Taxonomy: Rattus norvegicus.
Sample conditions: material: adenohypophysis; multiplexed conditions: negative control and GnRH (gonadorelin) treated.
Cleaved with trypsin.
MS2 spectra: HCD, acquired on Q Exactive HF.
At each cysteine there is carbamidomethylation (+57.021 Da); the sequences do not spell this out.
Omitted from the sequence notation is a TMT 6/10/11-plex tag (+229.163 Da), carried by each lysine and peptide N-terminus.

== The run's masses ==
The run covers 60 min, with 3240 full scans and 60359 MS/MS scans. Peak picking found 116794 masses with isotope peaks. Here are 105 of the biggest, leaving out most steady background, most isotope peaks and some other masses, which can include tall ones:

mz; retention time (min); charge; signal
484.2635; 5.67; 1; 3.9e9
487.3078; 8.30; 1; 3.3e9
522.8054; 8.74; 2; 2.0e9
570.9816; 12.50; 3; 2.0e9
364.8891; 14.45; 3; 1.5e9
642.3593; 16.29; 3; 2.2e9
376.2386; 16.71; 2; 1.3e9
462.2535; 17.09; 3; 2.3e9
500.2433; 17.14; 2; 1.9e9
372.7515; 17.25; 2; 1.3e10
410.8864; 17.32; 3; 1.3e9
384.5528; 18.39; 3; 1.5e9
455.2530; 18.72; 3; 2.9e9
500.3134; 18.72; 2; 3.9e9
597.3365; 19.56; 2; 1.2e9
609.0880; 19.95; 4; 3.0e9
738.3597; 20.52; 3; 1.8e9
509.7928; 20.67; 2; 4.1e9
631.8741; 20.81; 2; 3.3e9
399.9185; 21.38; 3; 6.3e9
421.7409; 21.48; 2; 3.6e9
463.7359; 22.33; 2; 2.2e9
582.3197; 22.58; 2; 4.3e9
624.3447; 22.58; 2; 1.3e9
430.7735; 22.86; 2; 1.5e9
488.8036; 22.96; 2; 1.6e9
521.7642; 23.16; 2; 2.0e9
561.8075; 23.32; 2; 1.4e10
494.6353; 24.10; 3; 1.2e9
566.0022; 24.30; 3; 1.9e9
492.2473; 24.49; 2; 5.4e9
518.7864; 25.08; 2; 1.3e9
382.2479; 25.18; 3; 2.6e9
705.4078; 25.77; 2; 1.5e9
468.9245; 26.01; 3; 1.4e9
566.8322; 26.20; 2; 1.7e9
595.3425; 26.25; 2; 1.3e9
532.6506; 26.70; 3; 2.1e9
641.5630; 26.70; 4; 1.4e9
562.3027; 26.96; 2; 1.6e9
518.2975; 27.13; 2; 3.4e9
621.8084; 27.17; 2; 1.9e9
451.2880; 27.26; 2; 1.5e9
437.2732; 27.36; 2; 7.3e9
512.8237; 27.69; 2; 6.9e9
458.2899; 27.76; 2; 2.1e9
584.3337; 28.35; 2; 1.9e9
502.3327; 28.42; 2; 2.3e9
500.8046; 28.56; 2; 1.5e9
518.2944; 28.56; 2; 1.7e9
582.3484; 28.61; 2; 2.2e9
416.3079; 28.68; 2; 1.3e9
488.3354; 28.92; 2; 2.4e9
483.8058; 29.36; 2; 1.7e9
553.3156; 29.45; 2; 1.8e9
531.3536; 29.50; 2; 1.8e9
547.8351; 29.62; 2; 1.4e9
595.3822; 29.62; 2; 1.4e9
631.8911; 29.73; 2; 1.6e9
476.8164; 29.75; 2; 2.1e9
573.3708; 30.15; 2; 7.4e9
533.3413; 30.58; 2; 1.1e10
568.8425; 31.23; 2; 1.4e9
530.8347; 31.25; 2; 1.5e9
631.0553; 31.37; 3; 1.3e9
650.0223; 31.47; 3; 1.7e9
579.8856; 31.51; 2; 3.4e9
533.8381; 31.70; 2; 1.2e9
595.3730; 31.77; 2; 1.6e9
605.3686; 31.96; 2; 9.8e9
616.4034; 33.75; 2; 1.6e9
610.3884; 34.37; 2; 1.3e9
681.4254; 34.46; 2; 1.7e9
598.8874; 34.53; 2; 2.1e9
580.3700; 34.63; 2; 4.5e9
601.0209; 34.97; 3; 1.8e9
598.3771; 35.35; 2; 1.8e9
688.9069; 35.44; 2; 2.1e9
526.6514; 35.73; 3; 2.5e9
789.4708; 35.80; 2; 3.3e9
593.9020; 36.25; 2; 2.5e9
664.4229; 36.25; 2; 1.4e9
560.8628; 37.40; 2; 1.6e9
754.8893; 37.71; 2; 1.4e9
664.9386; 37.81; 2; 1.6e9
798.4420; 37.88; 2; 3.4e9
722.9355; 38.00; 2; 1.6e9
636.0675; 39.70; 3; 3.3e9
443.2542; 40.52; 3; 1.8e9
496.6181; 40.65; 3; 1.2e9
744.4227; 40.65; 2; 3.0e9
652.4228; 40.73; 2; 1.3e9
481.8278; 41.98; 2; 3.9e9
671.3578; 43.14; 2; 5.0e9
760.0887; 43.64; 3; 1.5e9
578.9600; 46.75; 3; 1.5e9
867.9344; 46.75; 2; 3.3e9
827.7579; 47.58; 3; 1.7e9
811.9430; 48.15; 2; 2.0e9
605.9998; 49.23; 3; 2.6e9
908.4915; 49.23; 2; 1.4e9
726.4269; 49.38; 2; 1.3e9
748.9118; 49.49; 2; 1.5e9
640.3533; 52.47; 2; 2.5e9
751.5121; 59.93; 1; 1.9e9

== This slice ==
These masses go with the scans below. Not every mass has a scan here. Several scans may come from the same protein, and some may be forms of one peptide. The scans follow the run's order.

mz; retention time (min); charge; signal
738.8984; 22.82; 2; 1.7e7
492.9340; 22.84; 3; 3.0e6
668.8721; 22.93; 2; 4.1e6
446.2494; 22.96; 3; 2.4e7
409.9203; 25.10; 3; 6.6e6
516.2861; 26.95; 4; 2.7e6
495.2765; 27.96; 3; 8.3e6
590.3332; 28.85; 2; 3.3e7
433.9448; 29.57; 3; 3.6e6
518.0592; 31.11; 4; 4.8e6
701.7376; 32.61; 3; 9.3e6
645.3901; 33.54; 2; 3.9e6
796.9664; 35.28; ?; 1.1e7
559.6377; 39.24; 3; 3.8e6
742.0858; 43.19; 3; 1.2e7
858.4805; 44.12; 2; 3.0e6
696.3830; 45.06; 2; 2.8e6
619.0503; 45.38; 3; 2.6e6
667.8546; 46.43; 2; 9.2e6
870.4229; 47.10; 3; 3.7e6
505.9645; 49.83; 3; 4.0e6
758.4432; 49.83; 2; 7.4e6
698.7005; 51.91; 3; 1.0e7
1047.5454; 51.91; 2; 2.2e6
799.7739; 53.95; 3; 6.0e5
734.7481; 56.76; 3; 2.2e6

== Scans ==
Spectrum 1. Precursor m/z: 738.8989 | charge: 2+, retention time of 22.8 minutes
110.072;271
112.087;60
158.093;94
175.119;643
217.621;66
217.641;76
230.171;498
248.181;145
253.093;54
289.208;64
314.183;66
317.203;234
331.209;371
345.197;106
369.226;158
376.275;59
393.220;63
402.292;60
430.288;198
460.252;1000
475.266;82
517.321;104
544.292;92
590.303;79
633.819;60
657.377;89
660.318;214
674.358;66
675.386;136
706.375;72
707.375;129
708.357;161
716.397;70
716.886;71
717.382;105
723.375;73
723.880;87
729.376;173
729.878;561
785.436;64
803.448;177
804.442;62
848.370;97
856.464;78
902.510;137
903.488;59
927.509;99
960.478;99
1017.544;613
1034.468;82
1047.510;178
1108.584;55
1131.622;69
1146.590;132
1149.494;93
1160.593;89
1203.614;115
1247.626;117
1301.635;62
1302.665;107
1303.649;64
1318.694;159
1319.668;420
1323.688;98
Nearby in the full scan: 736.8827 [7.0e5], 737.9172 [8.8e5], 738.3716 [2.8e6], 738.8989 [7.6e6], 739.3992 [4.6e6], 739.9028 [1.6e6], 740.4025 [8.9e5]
Top hit: SLSGTQVDEGVR 0.99
Ion assignments:
  175.119 y1
  331.209 y3
  460.252 y4
  960.478 y9
  1047.510 y10
  1160.593 y11
  317.203 b1
  430.288 b2
  517.321 b3
  675.386 b5
  803.448 b6
  902.510 b7
  1017.544 b8
  1146.590 b9
  1203.614 b10
  1302.665 b11
  158.093 y1-NH3
  314.183 y3-NH3
  657.377 b5-H2O
  785.436 b6-H2O
  289.208 a1
  402.292 a2
  112.087 imm(R-NH3)
  230.171 tag ion

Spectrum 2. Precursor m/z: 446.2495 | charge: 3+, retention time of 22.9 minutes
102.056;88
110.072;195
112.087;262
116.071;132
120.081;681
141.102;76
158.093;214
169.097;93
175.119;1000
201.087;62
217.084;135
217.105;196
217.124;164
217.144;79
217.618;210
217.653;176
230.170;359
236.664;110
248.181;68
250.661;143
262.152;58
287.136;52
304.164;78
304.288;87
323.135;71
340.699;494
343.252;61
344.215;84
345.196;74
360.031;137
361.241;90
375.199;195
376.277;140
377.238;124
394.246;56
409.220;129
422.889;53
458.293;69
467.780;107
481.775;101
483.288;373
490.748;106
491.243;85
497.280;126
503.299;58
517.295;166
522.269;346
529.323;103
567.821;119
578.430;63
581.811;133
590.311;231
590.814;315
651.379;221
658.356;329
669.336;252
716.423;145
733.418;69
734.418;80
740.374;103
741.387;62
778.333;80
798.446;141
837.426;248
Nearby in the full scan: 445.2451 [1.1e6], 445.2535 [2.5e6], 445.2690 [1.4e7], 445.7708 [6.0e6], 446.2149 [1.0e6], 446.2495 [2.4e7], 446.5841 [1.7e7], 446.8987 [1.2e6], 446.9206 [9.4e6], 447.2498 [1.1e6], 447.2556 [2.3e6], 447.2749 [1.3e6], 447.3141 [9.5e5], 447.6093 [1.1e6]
Top hit: NM[+15.9949]NKAER 0.90
Ion assignments:
  175.119 y1
  304.164 y2
  375.199 y3
  497.280 y6++
  344.215 b1
  491.243 b2
  481.775 b4++
  517.295 b5++
  581.811 b6++
  158.093 y1-NH3
  287.136 y2-NH3
  102.056 imm(E)
  112.087 imm(R-NH3)
  230.170 tag ion

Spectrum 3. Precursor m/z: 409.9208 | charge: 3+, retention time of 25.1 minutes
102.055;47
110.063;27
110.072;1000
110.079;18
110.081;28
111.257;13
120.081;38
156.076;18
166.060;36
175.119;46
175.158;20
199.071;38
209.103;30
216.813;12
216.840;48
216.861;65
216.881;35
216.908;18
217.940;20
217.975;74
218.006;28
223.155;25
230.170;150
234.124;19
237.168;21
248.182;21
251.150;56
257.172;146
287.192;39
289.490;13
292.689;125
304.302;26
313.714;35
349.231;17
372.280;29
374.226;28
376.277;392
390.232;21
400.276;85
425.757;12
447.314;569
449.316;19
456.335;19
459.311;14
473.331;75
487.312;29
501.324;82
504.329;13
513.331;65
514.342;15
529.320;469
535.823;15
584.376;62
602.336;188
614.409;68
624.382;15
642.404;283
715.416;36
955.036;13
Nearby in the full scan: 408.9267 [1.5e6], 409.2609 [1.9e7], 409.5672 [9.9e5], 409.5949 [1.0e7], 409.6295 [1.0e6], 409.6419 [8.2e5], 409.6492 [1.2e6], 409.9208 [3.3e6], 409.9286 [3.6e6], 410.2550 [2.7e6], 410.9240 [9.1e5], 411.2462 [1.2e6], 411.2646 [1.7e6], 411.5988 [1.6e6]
Top hit: GSLDLHK 0.80
Ion assignments:
  376.277 y1
  513.331 y2
  257.172 y2++
  313.714 y3++
  287.192 b1
  374.226 b2
  487.312 b3
  602.336 b4
  715.416 b5
  459.311 a3
  110.072 imm(H)
  230.170 tag ion

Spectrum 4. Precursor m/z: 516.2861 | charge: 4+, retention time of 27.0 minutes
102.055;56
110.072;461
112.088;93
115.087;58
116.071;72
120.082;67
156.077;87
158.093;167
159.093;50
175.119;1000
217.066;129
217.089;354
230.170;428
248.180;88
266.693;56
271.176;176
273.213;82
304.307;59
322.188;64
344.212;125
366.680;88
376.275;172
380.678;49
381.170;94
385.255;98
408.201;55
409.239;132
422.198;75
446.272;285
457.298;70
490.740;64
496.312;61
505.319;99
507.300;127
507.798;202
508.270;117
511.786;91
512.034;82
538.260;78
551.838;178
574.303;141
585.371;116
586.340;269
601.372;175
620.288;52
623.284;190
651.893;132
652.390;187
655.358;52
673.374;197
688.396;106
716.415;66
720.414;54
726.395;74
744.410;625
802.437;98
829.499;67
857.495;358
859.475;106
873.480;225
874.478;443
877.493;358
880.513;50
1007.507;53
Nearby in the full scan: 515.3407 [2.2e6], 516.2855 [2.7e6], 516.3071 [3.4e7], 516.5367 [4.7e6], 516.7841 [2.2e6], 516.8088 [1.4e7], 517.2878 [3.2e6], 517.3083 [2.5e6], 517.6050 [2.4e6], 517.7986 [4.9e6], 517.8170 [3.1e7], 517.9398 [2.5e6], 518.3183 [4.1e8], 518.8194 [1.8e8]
Top hit: YDDHTVCKPLISR 0.99
Ion assignments:
  175.119 y1
  585.371 y5
  551.838 y7++
  601.372 y8++
  651.893 y9++
  720.414 y10++
  508.270 b2
  623.284 b3
  380.678 b4++
  158.093 y1-NH3
  422.198 b5-H2O++
  511.786 parent-H2O++++
  512.034 parent-NH3++++
  110.072 imm(H)
  112.088 imm(R-NH3)
  230.170 tag ion
  652.390 y9++ iso1

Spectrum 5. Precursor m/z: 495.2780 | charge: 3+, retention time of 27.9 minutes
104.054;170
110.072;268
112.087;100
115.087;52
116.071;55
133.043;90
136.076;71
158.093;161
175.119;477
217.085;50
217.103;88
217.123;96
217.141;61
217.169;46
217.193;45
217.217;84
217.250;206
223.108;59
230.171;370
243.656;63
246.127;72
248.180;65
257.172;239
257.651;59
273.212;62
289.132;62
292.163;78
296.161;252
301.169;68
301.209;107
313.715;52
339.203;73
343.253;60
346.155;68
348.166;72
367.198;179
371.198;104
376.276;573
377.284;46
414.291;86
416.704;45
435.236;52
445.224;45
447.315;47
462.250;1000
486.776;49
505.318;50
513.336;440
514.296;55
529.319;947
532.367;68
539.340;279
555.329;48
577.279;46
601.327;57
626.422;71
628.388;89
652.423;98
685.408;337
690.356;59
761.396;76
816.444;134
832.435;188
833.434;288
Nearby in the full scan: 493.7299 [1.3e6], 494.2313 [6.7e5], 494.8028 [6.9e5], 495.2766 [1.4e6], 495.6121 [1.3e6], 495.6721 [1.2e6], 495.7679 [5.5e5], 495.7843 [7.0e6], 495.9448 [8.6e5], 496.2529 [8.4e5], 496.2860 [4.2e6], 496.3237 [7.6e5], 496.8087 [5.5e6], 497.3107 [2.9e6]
Top hit: FHSACLYK 0.98
Ion assignments:
  376.276 y1
  539.340 y2
  652.423 y3
  514.296 b2
  257.651 b2++
  601.327 b3
  301.169 b3++
  416.704 b5++
  292.163 b3-H2O++
  110.072 imm(H)
  133.043 imm(C(cam))
  136.076 imm(Y)
  230.171 tag ion

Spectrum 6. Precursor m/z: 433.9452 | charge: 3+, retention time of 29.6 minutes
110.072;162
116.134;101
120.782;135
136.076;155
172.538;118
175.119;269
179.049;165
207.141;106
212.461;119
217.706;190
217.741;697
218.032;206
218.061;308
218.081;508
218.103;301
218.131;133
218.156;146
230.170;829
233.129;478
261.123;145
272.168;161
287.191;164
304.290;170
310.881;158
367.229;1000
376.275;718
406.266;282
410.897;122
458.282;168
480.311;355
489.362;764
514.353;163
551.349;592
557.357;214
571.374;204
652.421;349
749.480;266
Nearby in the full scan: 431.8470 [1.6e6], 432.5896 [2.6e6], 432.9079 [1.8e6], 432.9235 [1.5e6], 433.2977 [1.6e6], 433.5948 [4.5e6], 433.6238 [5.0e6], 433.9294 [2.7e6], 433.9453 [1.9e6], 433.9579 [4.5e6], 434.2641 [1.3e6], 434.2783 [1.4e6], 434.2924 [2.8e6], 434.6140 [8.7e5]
Top hit: HLAPYLK 0.95
Ion assignments:
  376.275 y1
  489.362 y2
  652.421 y3
  749.480 y4
  367.229 b1
  480.311 b2
  551.349 b3
  110.072 imm(H)
  136.076 imm(Y)
  230.170 tag ion

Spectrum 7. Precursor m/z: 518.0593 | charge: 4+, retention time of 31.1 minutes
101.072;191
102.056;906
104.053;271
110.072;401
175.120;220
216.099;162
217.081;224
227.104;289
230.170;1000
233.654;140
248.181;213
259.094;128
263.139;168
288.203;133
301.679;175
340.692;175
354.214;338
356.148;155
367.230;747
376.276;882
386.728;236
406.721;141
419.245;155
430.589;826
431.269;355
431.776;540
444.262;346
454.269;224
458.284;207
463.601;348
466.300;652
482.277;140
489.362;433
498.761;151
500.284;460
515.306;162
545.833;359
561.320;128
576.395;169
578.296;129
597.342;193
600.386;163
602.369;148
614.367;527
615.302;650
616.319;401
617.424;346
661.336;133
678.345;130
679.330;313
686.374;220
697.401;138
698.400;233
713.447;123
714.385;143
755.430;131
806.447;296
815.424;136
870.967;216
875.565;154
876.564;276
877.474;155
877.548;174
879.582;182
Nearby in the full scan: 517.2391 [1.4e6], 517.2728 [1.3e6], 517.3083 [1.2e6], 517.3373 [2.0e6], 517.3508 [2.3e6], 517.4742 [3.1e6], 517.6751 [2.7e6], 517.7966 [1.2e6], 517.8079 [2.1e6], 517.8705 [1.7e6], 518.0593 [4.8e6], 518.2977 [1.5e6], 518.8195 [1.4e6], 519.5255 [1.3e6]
Top hit: VEGVVQHGSKPGLFR picked at isotope +1 0.60
Ion assignments:
  175.120 y1
  545.833 y8++
  458.284 b2
  515.306 b3
  614.367 b4
  713.447 b5
  101.072 imm(Q)
  102.056 imm(E)
  110.072 imm(H)
  230.170 tag ion

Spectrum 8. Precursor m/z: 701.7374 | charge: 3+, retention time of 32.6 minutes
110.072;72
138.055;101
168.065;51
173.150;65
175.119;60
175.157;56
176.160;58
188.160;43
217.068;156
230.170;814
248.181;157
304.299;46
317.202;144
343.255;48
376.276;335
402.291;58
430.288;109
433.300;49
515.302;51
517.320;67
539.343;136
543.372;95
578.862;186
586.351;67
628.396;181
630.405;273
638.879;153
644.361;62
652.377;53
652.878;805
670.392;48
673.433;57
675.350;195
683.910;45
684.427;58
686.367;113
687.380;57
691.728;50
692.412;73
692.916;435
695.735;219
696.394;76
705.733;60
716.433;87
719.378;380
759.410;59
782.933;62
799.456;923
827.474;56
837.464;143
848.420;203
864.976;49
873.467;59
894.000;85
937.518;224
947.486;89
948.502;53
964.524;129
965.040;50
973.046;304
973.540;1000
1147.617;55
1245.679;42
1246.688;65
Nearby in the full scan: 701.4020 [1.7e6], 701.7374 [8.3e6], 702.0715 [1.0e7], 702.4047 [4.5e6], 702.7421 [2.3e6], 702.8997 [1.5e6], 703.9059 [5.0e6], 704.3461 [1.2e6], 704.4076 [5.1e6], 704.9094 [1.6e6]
Top hit: SISSDEVKPYYK 0.99
Ion assignments:
  376.276 y1
  539.343 y2
  799.456 y4
  578.862 y5++
  628.396 y6++
  692.916 y7++
  837.464 y10++
  894.000 y11++
  317.202 b1
  430.288 b2
  517.320 b3
  719.378 b5
  848.420 b6
  947.486 b7
  652.878 b8++
  782.933 b10++
  683.910 y7-H2O++
  644.361 b8-NH3++
  402.291 a2
  695.735 parent-H2O+++
  230.170 tag ion

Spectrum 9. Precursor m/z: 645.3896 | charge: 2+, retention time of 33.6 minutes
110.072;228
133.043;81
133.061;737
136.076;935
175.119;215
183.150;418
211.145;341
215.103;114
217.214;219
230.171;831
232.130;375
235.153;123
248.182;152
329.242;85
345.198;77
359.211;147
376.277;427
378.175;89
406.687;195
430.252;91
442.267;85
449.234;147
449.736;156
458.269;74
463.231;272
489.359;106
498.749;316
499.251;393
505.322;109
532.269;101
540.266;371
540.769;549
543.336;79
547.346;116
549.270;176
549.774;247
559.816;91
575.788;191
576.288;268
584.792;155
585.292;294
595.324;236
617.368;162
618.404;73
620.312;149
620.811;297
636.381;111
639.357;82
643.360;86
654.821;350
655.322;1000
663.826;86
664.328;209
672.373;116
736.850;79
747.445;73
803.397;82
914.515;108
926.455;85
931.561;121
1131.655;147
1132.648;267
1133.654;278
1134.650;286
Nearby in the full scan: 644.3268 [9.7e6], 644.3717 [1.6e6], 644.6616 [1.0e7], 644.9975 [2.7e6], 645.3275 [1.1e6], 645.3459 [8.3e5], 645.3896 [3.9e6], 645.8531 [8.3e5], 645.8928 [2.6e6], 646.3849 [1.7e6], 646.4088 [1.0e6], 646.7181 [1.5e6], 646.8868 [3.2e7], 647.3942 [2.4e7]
Top hit: EALEIEK 0.90
Ion assignments:
  376.277 y1
  505.322 y2
  618.404 y3
  747.445 y4
  931.561 y6
  359.211 b1
  430.252 b2
  543.336 b3
  672.373 b4
  914.515 b6
  636.381 parent-H2O++
  230.171 tag ion

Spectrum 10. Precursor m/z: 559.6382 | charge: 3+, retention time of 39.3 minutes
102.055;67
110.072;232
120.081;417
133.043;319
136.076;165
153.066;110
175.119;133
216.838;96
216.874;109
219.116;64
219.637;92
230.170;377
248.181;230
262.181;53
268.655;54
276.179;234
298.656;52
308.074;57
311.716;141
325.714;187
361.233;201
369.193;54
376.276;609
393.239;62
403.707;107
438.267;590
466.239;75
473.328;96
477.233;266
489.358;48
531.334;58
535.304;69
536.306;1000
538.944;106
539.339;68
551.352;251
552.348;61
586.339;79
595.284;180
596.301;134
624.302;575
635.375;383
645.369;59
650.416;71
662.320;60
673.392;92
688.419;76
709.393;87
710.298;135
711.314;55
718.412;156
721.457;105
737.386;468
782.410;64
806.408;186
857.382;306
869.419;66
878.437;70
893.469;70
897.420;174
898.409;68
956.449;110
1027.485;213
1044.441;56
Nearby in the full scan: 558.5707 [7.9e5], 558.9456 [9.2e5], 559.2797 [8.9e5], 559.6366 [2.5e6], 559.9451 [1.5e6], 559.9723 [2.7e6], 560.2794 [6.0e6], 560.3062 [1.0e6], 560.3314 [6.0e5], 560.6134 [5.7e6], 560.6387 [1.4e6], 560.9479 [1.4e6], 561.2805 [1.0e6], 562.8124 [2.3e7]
Top hit: AHLVAVFN[+0.9840]EYQR 0.98
Ion assignments:
  175.119 y1
  466.239 y3
  595.284 y4
  857.382 y6
  956.449 y7
  1027.485 y8
  438.267 b2
  219.637 b2++
  551.352 b3
  276.179 b3++
  650.416 b4
  325.714 b4++
  721.457 b5
  361.233 b5++
  102.055 imm(E)
  110.072 imm(H)
  120.081 imm(F)
  136.076 imm(Y)
  230.170 tag ion

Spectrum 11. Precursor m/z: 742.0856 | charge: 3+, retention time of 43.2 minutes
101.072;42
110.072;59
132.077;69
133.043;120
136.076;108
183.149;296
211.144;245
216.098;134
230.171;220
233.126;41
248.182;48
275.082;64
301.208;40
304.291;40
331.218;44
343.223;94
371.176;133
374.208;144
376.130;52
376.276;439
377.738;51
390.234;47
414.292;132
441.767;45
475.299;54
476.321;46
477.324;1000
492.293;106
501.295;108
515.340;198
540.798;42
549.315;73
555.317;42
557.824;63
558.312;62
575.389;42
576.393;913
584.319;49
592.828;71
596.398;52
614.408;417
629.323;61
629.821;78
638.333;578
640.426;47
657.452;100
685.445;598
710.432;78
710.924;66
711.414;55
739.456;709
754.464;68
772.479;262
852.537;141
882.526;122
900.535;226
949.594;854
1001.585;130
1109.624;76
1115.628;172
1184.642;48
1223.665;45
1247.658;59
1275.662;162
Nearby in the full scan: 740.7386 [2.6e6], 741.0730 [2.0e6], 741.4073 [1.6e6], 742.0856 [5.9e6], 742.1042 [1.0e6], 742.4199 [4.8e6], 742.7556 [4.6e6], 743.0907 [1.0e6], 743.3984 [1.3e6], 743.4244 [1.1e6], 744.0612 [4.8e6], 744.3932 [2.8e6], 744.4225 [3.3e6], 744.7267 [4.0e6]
Top hit: AITVASQTNCPLYVTK 0.99
Ion assignments:
  376.276 y1
  477.324 y2
  576.393 y3
  739.456 y4
  852.537 y5
  949.594 y6
  475.299 y6++
  1109.624 y7
  555.317 y7++
  1223.665 y8
  301.208 b1
  414.292 b2
  515.340 b3
  614.408 b4
  685.445 b5
  772.479 b6
  900.535 b7
  1001.585 b8
  1115.628 b9
  1275.662 b10
  596.398 b4-H2O
  754.464 b6-H2O
  882.526 b7-H2O
  657.452 a5
  1247.658 a10
  183.149 internal-PL-CO
  211.144 internal-PL
  216.098 internal-SQ
  275.082 internal-NC
  371.176 internal-CPL
  374.208 internal-PLY
  376.130 internal-TNC
  101.072 imm(Q)
  133.043 imm(C(cam))
  136.076 imm(Y)
  230.171 tag ion

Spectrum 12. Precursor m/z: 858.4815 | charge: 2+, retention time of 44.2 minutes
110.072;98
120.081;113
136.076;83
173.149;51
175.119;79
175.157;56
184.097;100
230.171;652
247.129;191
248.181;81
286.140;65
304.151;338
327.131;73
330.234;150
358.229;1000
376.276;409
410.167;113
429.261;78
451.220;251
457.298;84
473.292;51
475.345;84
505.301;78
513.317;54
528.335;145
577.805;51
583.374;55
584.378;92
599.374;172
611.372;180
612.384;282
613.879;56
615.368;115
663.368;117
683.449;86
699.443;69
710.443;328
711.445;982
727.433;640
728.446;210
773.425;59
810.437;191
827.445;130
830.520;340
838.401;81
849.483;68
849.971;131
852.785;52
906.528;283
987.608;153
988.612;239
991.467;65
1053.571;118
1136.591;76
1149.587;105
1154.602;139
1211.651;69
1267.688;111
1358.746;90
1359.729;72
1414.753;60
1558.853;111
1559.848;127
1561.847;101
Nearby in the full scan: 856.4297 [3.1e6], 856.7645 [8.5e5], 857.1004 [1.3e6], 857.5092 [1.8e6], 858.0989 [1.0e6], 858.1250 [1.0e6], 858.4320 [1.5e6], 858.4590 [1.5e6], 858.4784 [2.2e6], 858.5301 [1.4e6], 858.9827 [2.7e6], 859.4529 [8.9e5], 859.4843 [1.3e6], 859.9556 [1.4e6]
Top hit: QFGTFPGNYVK 0.99
Ion assignments:
  376.276 y1
  475.345 y2
  906.528 y6
  1211.651 y9
  1358.746 y10
  358.229 b1
  505.301 b2
  663.368 b4
  810.437 b5
  330.234 a1
  849.483 parent-H2O++
  849.971 parent-NH3++
  120.081 imm(F)
  136.076 imm(Y)
  230.171 tag ion

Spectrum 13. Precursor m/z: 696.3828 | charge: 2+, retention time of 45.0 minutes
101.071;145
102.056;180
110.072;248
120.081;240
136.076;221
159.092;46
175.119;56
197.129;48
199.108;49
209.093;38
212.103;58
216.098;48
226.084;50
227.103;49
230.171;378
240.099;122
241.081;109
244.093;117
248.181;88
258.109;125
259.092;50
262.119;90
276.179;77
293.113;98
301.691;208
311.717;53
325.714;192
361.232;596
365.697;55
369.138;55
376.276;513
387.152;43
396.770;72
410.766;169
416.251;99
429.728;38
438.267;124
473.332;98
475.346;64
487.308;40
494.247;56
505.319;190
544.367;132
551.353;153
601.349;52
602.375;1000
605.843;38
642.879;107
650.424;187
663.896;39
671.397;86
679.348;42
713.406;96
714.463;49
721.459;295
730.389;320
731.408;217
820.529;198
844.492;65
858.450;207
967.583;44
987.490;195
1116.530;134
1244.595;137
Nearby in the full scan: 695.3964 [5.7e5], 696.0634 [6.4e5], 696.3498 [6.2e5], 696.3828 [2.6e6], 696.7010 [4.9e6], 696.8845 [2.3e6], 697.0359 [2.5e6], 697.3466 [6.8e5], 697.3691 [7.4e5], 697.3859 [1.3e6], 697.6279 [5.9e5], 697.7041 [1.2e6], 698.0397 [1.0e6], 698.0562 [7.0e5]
Relative to scan 10, this peptide measures about 285.14 Da lighter. Shared peaks include that scan's b2, b3, b4, b5 and b5++.
Top hit: AHLVAVFNEY 0.99
Ion assignments:
  438.267 b2
  551.353 b3
  650.424 b4
  721.459 b5
  361.232 b5++
  820.529 b6
  410.766 b6++
  967.583 b7
  605.843 b9++
  293.113 y2-H2O
  102.056 imm(E)
  110.072 imm(H)
  120.081 imm(F)
  136.076 imm(Y)
  230.171 tag ion

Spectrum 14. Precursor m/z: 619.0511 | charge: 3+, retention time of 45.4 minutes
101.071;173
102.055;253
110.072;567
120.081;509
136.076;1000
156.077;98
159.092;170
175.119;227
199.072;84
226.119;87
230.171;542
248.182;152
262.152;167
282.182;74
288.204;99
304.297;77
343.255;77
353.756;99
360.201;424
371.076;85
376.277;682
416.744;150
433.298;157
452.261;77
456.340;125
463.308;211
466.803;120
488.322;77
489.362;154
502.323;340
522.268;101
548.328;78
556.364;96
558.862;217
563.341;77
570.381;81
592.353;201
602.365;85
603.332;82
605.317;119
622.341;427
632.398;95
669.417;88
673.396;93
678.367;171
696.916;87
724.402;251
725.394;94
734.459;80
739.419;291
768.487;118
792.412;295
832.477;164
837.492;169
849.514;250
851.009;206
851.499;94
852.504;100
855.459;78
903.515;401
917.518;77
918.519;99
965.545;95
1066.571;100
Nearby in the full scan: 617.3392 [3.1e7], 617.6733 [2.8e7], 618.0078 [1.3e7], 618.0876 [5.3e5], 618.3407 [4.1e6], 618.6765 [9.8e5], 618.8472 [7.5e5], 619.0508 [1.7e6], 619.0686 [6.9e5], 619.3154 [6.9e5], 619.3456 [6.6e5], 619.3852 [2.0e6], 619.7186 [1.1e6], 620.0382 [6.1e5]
Top hit: KFPTAIFESK 0.99
Ion assignments:
  376.277 y1
  463.308 y2
  592.353 y3
  739.419 y4
  852.504 y5
  466.803 b4++
  502.323 b5++
  558.862 b6++
  632.398 b7++
  696.916 b8++
  102.055 imm(E)
  120.081 imm(F)
  230.171 tag ion

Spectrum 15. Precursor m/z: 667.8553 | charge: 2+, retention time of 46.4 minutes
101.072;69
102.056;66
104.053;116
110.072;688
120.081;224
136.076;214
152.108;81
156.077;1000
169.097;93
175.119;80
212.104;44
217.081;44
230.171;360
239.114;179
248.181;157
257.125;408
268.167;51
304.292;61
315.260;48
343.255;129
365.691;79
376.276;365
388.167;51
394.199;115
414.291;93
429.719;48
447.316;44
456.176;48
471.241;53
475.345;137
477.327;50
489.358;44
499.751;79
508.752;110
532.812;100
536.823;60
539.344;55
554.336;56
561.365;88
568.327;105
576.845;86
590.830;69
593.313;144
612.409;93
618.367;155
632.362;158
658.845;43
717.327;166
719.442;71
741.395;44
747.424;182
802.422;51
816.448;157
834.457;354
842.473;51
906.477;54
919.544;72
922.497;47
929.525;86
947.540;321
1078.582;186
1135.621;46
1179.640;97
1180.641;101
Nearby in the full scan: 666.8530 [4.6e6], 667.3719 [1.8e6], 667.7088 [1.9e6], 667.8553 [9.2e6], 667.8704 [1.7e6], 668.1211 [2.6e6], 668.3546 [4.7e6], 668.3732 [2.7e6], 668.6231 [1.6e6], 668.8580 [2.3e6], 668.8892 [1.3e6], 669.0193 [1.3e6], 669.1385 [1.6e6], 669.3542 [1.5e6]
Top hit: LAFGESLMTH 0.99
Ion assignments:
  156.077 y1
  257.125 y2
  388.167 y3
  717.327 y6
  343.255 b1
  414.291 b2
  561.365 b3
  747.424 b5
  834.457 b6
  947.540 b7
  1078.582 b8
  1179.640 b9
  239.114 y2-H2O
  816.448 b6-H2O
  929.525 b7-H2O
  315.260 a1
  919.544 a7
  658.845 parent-H2O++
  217.081 internal-ES
  102.056 imm(E)
  104.053 imm(M)
  110.072 imm(H)
  120.081 imm(F)
  230.171 tag ion
  1180.641 b9 iso1

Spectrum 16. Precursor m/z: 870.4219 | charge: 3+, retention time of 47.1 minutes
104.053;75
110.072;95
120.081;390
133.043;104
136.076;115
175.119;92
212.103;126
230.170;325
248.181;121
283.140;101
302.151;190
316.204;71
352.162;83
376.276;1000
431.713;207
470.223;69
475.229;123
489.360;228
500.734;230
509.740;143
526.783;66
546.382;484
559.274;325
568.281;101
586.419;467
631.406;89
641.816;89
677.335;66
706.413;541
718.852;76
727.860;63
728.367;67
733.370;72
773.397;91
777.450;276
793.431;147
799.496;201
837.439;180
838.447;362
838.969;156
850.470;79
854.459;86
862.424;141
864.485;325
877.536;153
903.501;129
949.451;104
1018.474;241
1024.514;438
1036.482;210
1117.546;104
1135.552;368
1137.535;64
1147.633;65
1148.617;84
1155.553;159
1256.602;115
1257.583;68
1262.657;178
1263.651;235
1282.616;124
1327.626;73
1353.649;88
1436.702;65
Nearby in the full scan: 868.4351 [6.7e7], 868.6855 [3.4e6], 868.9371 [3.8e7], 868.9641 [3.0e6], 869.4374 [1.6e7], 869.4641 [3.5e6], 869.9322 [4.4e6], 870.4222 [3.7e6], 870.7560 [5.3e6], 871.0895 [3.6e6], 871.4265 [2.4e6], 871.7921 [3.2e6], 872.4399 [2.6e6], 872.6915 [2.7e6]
Top hit: NIEM[+15.9949]ESSVFATMCSACGLK 0.99
Ion assignments:
  376.276 y1
  489.360 y2
  546.382 y3
  706.413 y4
  777.450 y5
  864.485 y6
  1024.514 y7
  1155.553 y8
  1256.602 y9
  1327.626 y10
  733.370 b4
  862.424 b5
  949.451 b6
  1036.482 b7
  1135.552 b8
  1282.616 b9
  1353.649 b10
  1137.535 y8-H2O
  1018.474 b7-H2O
  1117.546 b8-H2O
  1436.702 b11-H2O
  104.053 imm(M)
  120.081 imm(F)
  133.043 imm(C(cam))
  230.170 tag ion

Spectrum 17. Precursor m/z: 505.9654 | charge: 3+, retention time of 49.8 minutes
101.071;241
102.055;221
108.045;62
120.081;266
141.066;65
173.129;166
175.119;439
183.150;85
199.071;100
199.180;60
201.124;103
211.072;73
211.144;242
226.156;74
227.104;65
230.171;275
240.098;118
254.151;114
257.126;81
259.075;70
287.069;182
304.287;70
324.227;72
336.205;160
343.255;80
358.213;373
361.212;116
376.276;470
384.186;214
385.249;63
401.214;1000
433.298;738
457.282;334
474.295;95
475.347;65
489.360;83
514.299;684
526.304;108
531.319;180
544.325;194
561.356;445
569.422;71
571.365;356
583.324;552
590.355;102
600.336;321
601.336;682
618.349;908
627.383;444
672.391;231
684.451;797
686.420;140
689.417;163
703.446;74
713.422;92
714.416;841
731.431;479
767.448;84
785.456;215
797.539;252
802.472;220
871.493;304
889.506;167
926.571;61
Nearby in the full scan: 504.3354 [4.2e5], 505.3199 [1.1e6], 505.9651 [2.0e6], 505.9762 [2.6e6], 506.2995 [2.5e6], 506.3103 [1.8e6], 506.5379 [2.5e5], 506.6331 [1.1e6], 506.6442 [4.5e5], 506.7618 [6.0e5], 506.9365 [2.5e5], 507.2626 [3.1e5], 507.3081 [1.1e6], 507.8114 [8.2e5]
Top hit: MLGSLASIIPER 0.99
Ion assignments:
  175.119 y1
  401.214 y3
  514.299 y4
  627.383 y5
  714.416 y6
  785.456 y7
  361.212 b1
  474.295 b2
  531.319 b3
  618.349 b4
  731.431 b5
  802.472 b6
  889.506 b7
  384.186 y3-NH3
  767.448 y7-H2O
  600.336 b4-H2O
  713.422 b5-H2O
  871.493 b7-H2O
  590.355 a4
  173.129 internal-SL-CO
  183.150 internal-IP-CO
  201.124 internal-SL
  211.144 internal-IP
  227.104 internal-PE
  324.227 internal-IIP
  102.055 imm(E)
  230.171 tag ion

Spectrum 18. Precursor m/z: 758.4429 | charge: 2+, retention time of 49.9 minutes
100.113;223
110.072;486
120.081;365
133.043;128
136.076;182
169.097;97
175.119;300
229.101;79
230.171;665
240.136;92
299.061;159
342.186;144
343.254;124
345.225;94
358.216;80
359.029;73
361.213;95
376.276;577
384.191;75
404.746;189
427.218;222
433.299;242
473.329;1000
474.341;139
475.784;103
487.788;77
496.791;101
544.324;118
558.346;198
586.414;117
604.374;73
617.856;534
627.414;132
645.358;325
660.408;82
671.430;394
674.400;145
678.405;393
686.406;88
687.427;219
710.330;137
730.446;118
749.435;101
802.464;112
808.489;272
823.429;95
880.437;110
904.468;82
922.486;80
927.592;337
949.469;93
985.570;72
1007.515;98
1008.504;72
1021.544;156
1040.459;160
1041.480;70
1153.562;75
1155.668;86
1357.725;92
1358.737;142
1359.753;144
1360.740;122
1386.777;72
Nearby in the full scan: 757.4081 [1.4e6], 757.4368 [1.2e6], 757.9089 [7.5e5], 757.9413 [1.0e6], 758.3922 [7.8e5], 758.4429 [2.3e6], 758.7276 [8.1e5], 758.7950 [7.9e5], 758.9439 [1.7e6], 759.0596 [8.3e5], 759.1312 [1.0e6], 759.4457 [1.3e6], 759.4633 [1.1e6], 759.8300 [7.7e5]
The same neutral mass as scan 17, in a different charge state and at about the same time. The peaks in common include that scan's b1, b6 and y1.
Top hit: MLGSLASIIPER 0.90
Ion assignments:
  175.119 y1
  985.570 y9
  1155.668 y11
  361.213 b1
  802.464 b6
  384.191 y3-NH3
  749.435 parent-H2O++
  230.171 tag ion
Probably co-isolated: SVAAIHPSLEIPMLIPK, charge 3, m/z 758.80; its peaks: y1 376.276, y2 473.329, b4 558.346, y3 586.414, b5 671.430, b6 808.489, y6 927.592

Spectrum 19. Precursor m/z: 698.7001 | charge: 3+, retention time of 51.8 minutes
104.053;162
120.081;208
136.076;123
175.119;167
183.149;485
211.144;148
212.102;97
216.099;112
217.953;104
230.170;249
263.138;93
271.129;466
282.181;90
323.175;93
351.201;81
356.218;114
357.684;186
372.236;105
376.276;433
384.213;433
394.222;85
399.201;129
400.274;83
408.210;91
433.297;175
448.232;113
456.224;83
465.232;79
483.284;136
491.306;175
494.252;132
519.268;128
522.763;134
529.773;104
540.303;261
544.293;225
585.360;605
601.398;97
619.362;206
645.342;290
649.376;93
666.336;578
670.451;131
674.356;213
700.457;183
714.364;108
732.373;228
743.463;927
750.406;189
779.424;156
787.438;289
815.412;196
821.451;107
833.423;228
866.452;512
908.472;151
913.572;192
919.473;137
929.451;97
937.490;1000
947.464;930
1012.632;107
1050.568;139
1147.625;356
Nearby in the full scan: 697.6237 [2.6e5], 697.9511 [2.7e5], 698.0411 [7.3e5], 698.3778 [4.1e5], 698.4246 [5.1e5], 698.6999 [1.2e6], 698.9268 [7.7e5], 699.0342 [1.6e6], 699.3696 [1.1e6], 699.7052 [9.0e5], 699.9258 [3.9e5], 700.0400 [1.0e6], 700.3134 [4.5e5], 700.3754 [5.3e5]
Top hit: GQETSTNPIASIFAWSR 0.99
Ion assignments:
  175.119 y1
  448.232 y3
  519.268 y4
  666.336 y5
  779.424 y6
  866.452 y7
  937.490 y8
  1050.568 y9
  1147.625 y10
  544.293 b3
  645.342 b4
  732.373 b5
  833.423 b6
  947.464 b7
  919.473 y8-H2O
  714.364 b5-H2O
  815.412 b6-H2O
  929.451 b7-H2O
  282.181 internal-PIA
  120.081 imm(F)
  230.170 tag ion

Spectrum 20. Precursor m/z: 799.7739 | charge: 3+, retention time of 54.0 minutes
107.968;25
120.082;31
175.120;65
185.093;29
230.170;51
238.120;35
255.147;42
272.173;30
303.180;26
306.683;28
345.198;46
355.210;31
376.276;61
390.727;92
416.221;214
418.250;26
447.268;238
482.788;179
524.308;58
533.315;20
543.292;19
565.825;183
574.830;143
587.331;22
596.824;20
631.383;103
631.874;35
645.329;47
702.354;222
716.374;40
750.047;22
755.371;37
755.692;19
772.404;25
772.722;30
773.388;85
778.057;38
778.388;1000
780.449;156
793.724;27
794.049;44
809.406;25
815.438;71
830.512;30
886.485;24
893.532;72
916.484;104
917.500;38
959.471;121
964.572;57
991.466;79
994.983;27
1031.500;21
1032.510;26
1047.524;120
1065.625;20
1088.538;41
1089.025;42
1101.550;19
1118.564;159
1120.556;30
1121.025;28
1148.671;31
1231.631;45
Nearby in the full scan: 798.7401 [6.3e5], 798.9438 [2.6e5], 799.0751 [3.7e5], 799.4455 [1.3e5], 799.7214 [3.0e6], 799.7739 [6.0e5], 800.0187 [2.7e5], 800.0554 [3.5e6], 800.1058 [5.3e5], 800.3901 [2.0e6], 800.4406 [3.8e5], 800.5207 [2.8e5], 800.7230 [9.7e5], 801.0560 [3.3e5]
Top hit: TSPPPAIATTIAMTLGNDLQR 0.99
Ion assignments:
  175.120 y1
  303.180 y2
  645.329 y5
  702.354 y6
  815.438 y7
  916.484 y8
  1047.524 y9
  1118.564 y10
  1231.631 y11
  418.250 b2
  780.449 b6
  893.532 b7
  964.572 b8
  1065.625 b9
  1101.550 y10-NH3
  230.170 tag ion

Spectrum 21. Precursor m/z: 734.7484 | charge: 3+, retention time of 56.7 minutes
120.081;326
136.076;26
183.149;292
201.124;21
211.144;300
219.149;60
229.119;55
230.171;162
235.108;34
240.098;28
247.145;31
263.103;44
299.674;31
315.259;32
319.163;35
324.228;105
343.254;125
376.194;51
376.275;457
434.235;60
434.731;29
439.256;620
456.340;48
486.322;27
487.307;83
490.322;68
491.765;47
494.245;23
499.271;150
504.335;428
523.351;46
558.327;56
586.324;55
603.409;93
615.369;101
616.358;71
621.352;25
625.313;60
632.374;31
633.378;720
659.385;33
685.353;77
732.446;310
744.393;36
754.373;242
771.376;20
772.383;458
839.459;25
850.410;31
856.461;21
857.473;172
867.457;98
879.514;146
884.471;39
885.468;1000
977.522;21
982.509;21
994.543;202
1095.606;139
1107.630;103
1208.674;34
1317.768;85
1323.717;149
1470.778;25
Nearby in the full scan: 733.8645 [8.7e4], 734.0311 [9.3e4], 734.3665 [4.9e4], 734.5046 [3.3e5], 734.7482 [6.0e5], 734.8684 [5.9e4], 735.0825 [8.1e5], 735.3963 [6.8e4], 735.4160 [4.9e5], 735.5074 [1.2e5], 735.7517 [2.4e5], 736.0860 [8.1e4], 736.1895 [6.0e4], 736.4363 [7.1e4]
Top hit: GPDWSIPILDFVEQK 0.99
Ion assignments:
  376.275 y1
  504.335 y2
  633.378 y3
  732.446 y4
  879.514 y5
  994.543 y6
  1107.630 y7
  1317.768 y9
  659.385 y9++
  499.271 b3
  685.353 b4
  772.383 b5
  885.468 b6
  1095.606 b8
  1323.717 b10
  1470.778 b11
  486.322 y2-H2O
  487.307 y2-NH3
  615.369 y3-H2O
  977.522 y6-NH3
  754.373 b5-H2O
  867.457 b6-H2O
  744.393 a5
  857.473 a6
  183.149 internal-IP-CO
  201.124 internal-SI
  211.144 internal-IP
  219.149 internal-FV-CO
  229.119 internal-LD
  235.108 internal-DF-CO
  247.145 internal-FV
  263.103 internal-DF
  324.228 internal-IPI
  439.256 internal-PILD
  586.324 internal-PILDF
  120.081 imm(F)
  230.171 tag ion

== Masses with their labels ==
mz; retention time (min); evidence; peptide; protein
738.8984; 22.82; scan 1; SLSGTQVDEGVR; Dpysl3
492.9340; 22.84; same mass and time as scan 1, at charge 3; SLSGTQVDEGVR; Dpysl3
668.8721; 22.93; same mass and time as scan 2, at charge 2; NM[+15.9949]NKAER; Blmh
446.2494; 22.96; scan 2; NM[+15.9949]NKAER; Blmh
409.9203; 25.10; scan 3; GSLDLHK (uncertain); Nsd3, if the peptide is right
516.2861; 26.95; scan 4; YDDHTVCKPLISR; Ip6k1
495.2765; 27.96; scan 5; FHSACLYK; Ltn1
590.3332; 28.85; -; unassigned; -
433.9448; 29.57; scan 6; HLAPYLK; Ltn1
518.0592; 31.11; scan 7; VEGVVQHGSKPGLFR picked at isotope +1 (uncertain); Ints7, if the peptide is right
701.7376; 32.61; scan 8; SISSDEVKPYYK; Ltn1
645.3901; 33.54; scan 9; EALEIEK; Nsd3
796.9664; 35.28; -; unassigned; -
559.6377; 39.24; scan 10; AHLVAVFN[+0.9840]EYQR; Anxa11
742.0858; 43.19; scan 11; AITVASQTNCPLYVTK; Dpysl3
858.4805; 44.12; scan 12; QFGTFPGNYVK; RCG57450 (A6JH59)
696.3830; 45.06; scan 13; AHLVAVFNEY; Anxa11
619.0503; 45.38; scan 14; KFPTAIFESK; Nsd3
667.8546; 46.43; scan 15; LAFGESLMTH; Blmh
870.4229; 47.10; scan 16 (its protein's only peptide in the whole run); NIEM[+15.9949]ESSVFATMCSACGLK; Upp1 (rests on one peptide)
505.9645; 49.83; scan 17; MLGSLASIIPER; Ints7
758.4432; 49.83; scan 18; MLGSLASIIPER; Ints7
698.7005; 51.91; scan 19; GQETSTNPIASIFAWSR; Idh1
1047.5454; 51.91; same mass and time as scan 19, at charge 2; GQETSTNPIASIFAWSR; Idh1
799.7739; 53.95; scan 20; TSPPPAIATTIAMTLGNDLQR; Ints7
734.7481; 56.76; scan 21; GPDWSIPILDFVEQK; Cfap36

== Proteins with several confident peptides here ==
- Scans 1 and 11: 2 peptides of Dihydropyrimidinase-related protein 3 (Dpysl3, Q62952). These scans cover residues 239-254 and 539-550 of its 570 residues.
- Scans 2 and 15: 2 peptides of Bleomycin hydrolase (Blmh, P70645). These scans cover residues 356-372 of its 454 residues.
- Scans 5, 6 and 8: 3 peptides of E3 ubiquitin-protein ligase listerin (Ltn1, F1M9Q3). These scans cover residues 170-176, 1132-1143 and 1773-1780 of its 1798 residues.
- Scans 9 and 14: 2 peptides of Nuclear receptor binding SET domain protein 3 (Nsd3, A0A0G2K001). These scans cover residues 789-798 and 1067-1073 of its 1444 residues. Scan 3 may belong here too.
- Scans 10 and 13: 2 peptides of Annexin (Anxa11, F7FLB7). These scans cover residues 490-501 of its 606 residues.
- Scans 17, 18 and 20: 2 peptides of Integrator complex subunit 7 (Ints7, A0ABK0LTG8). These scans cover residues 133-144 and 651-671 of its 975 residues. Scan 7 may belong here too.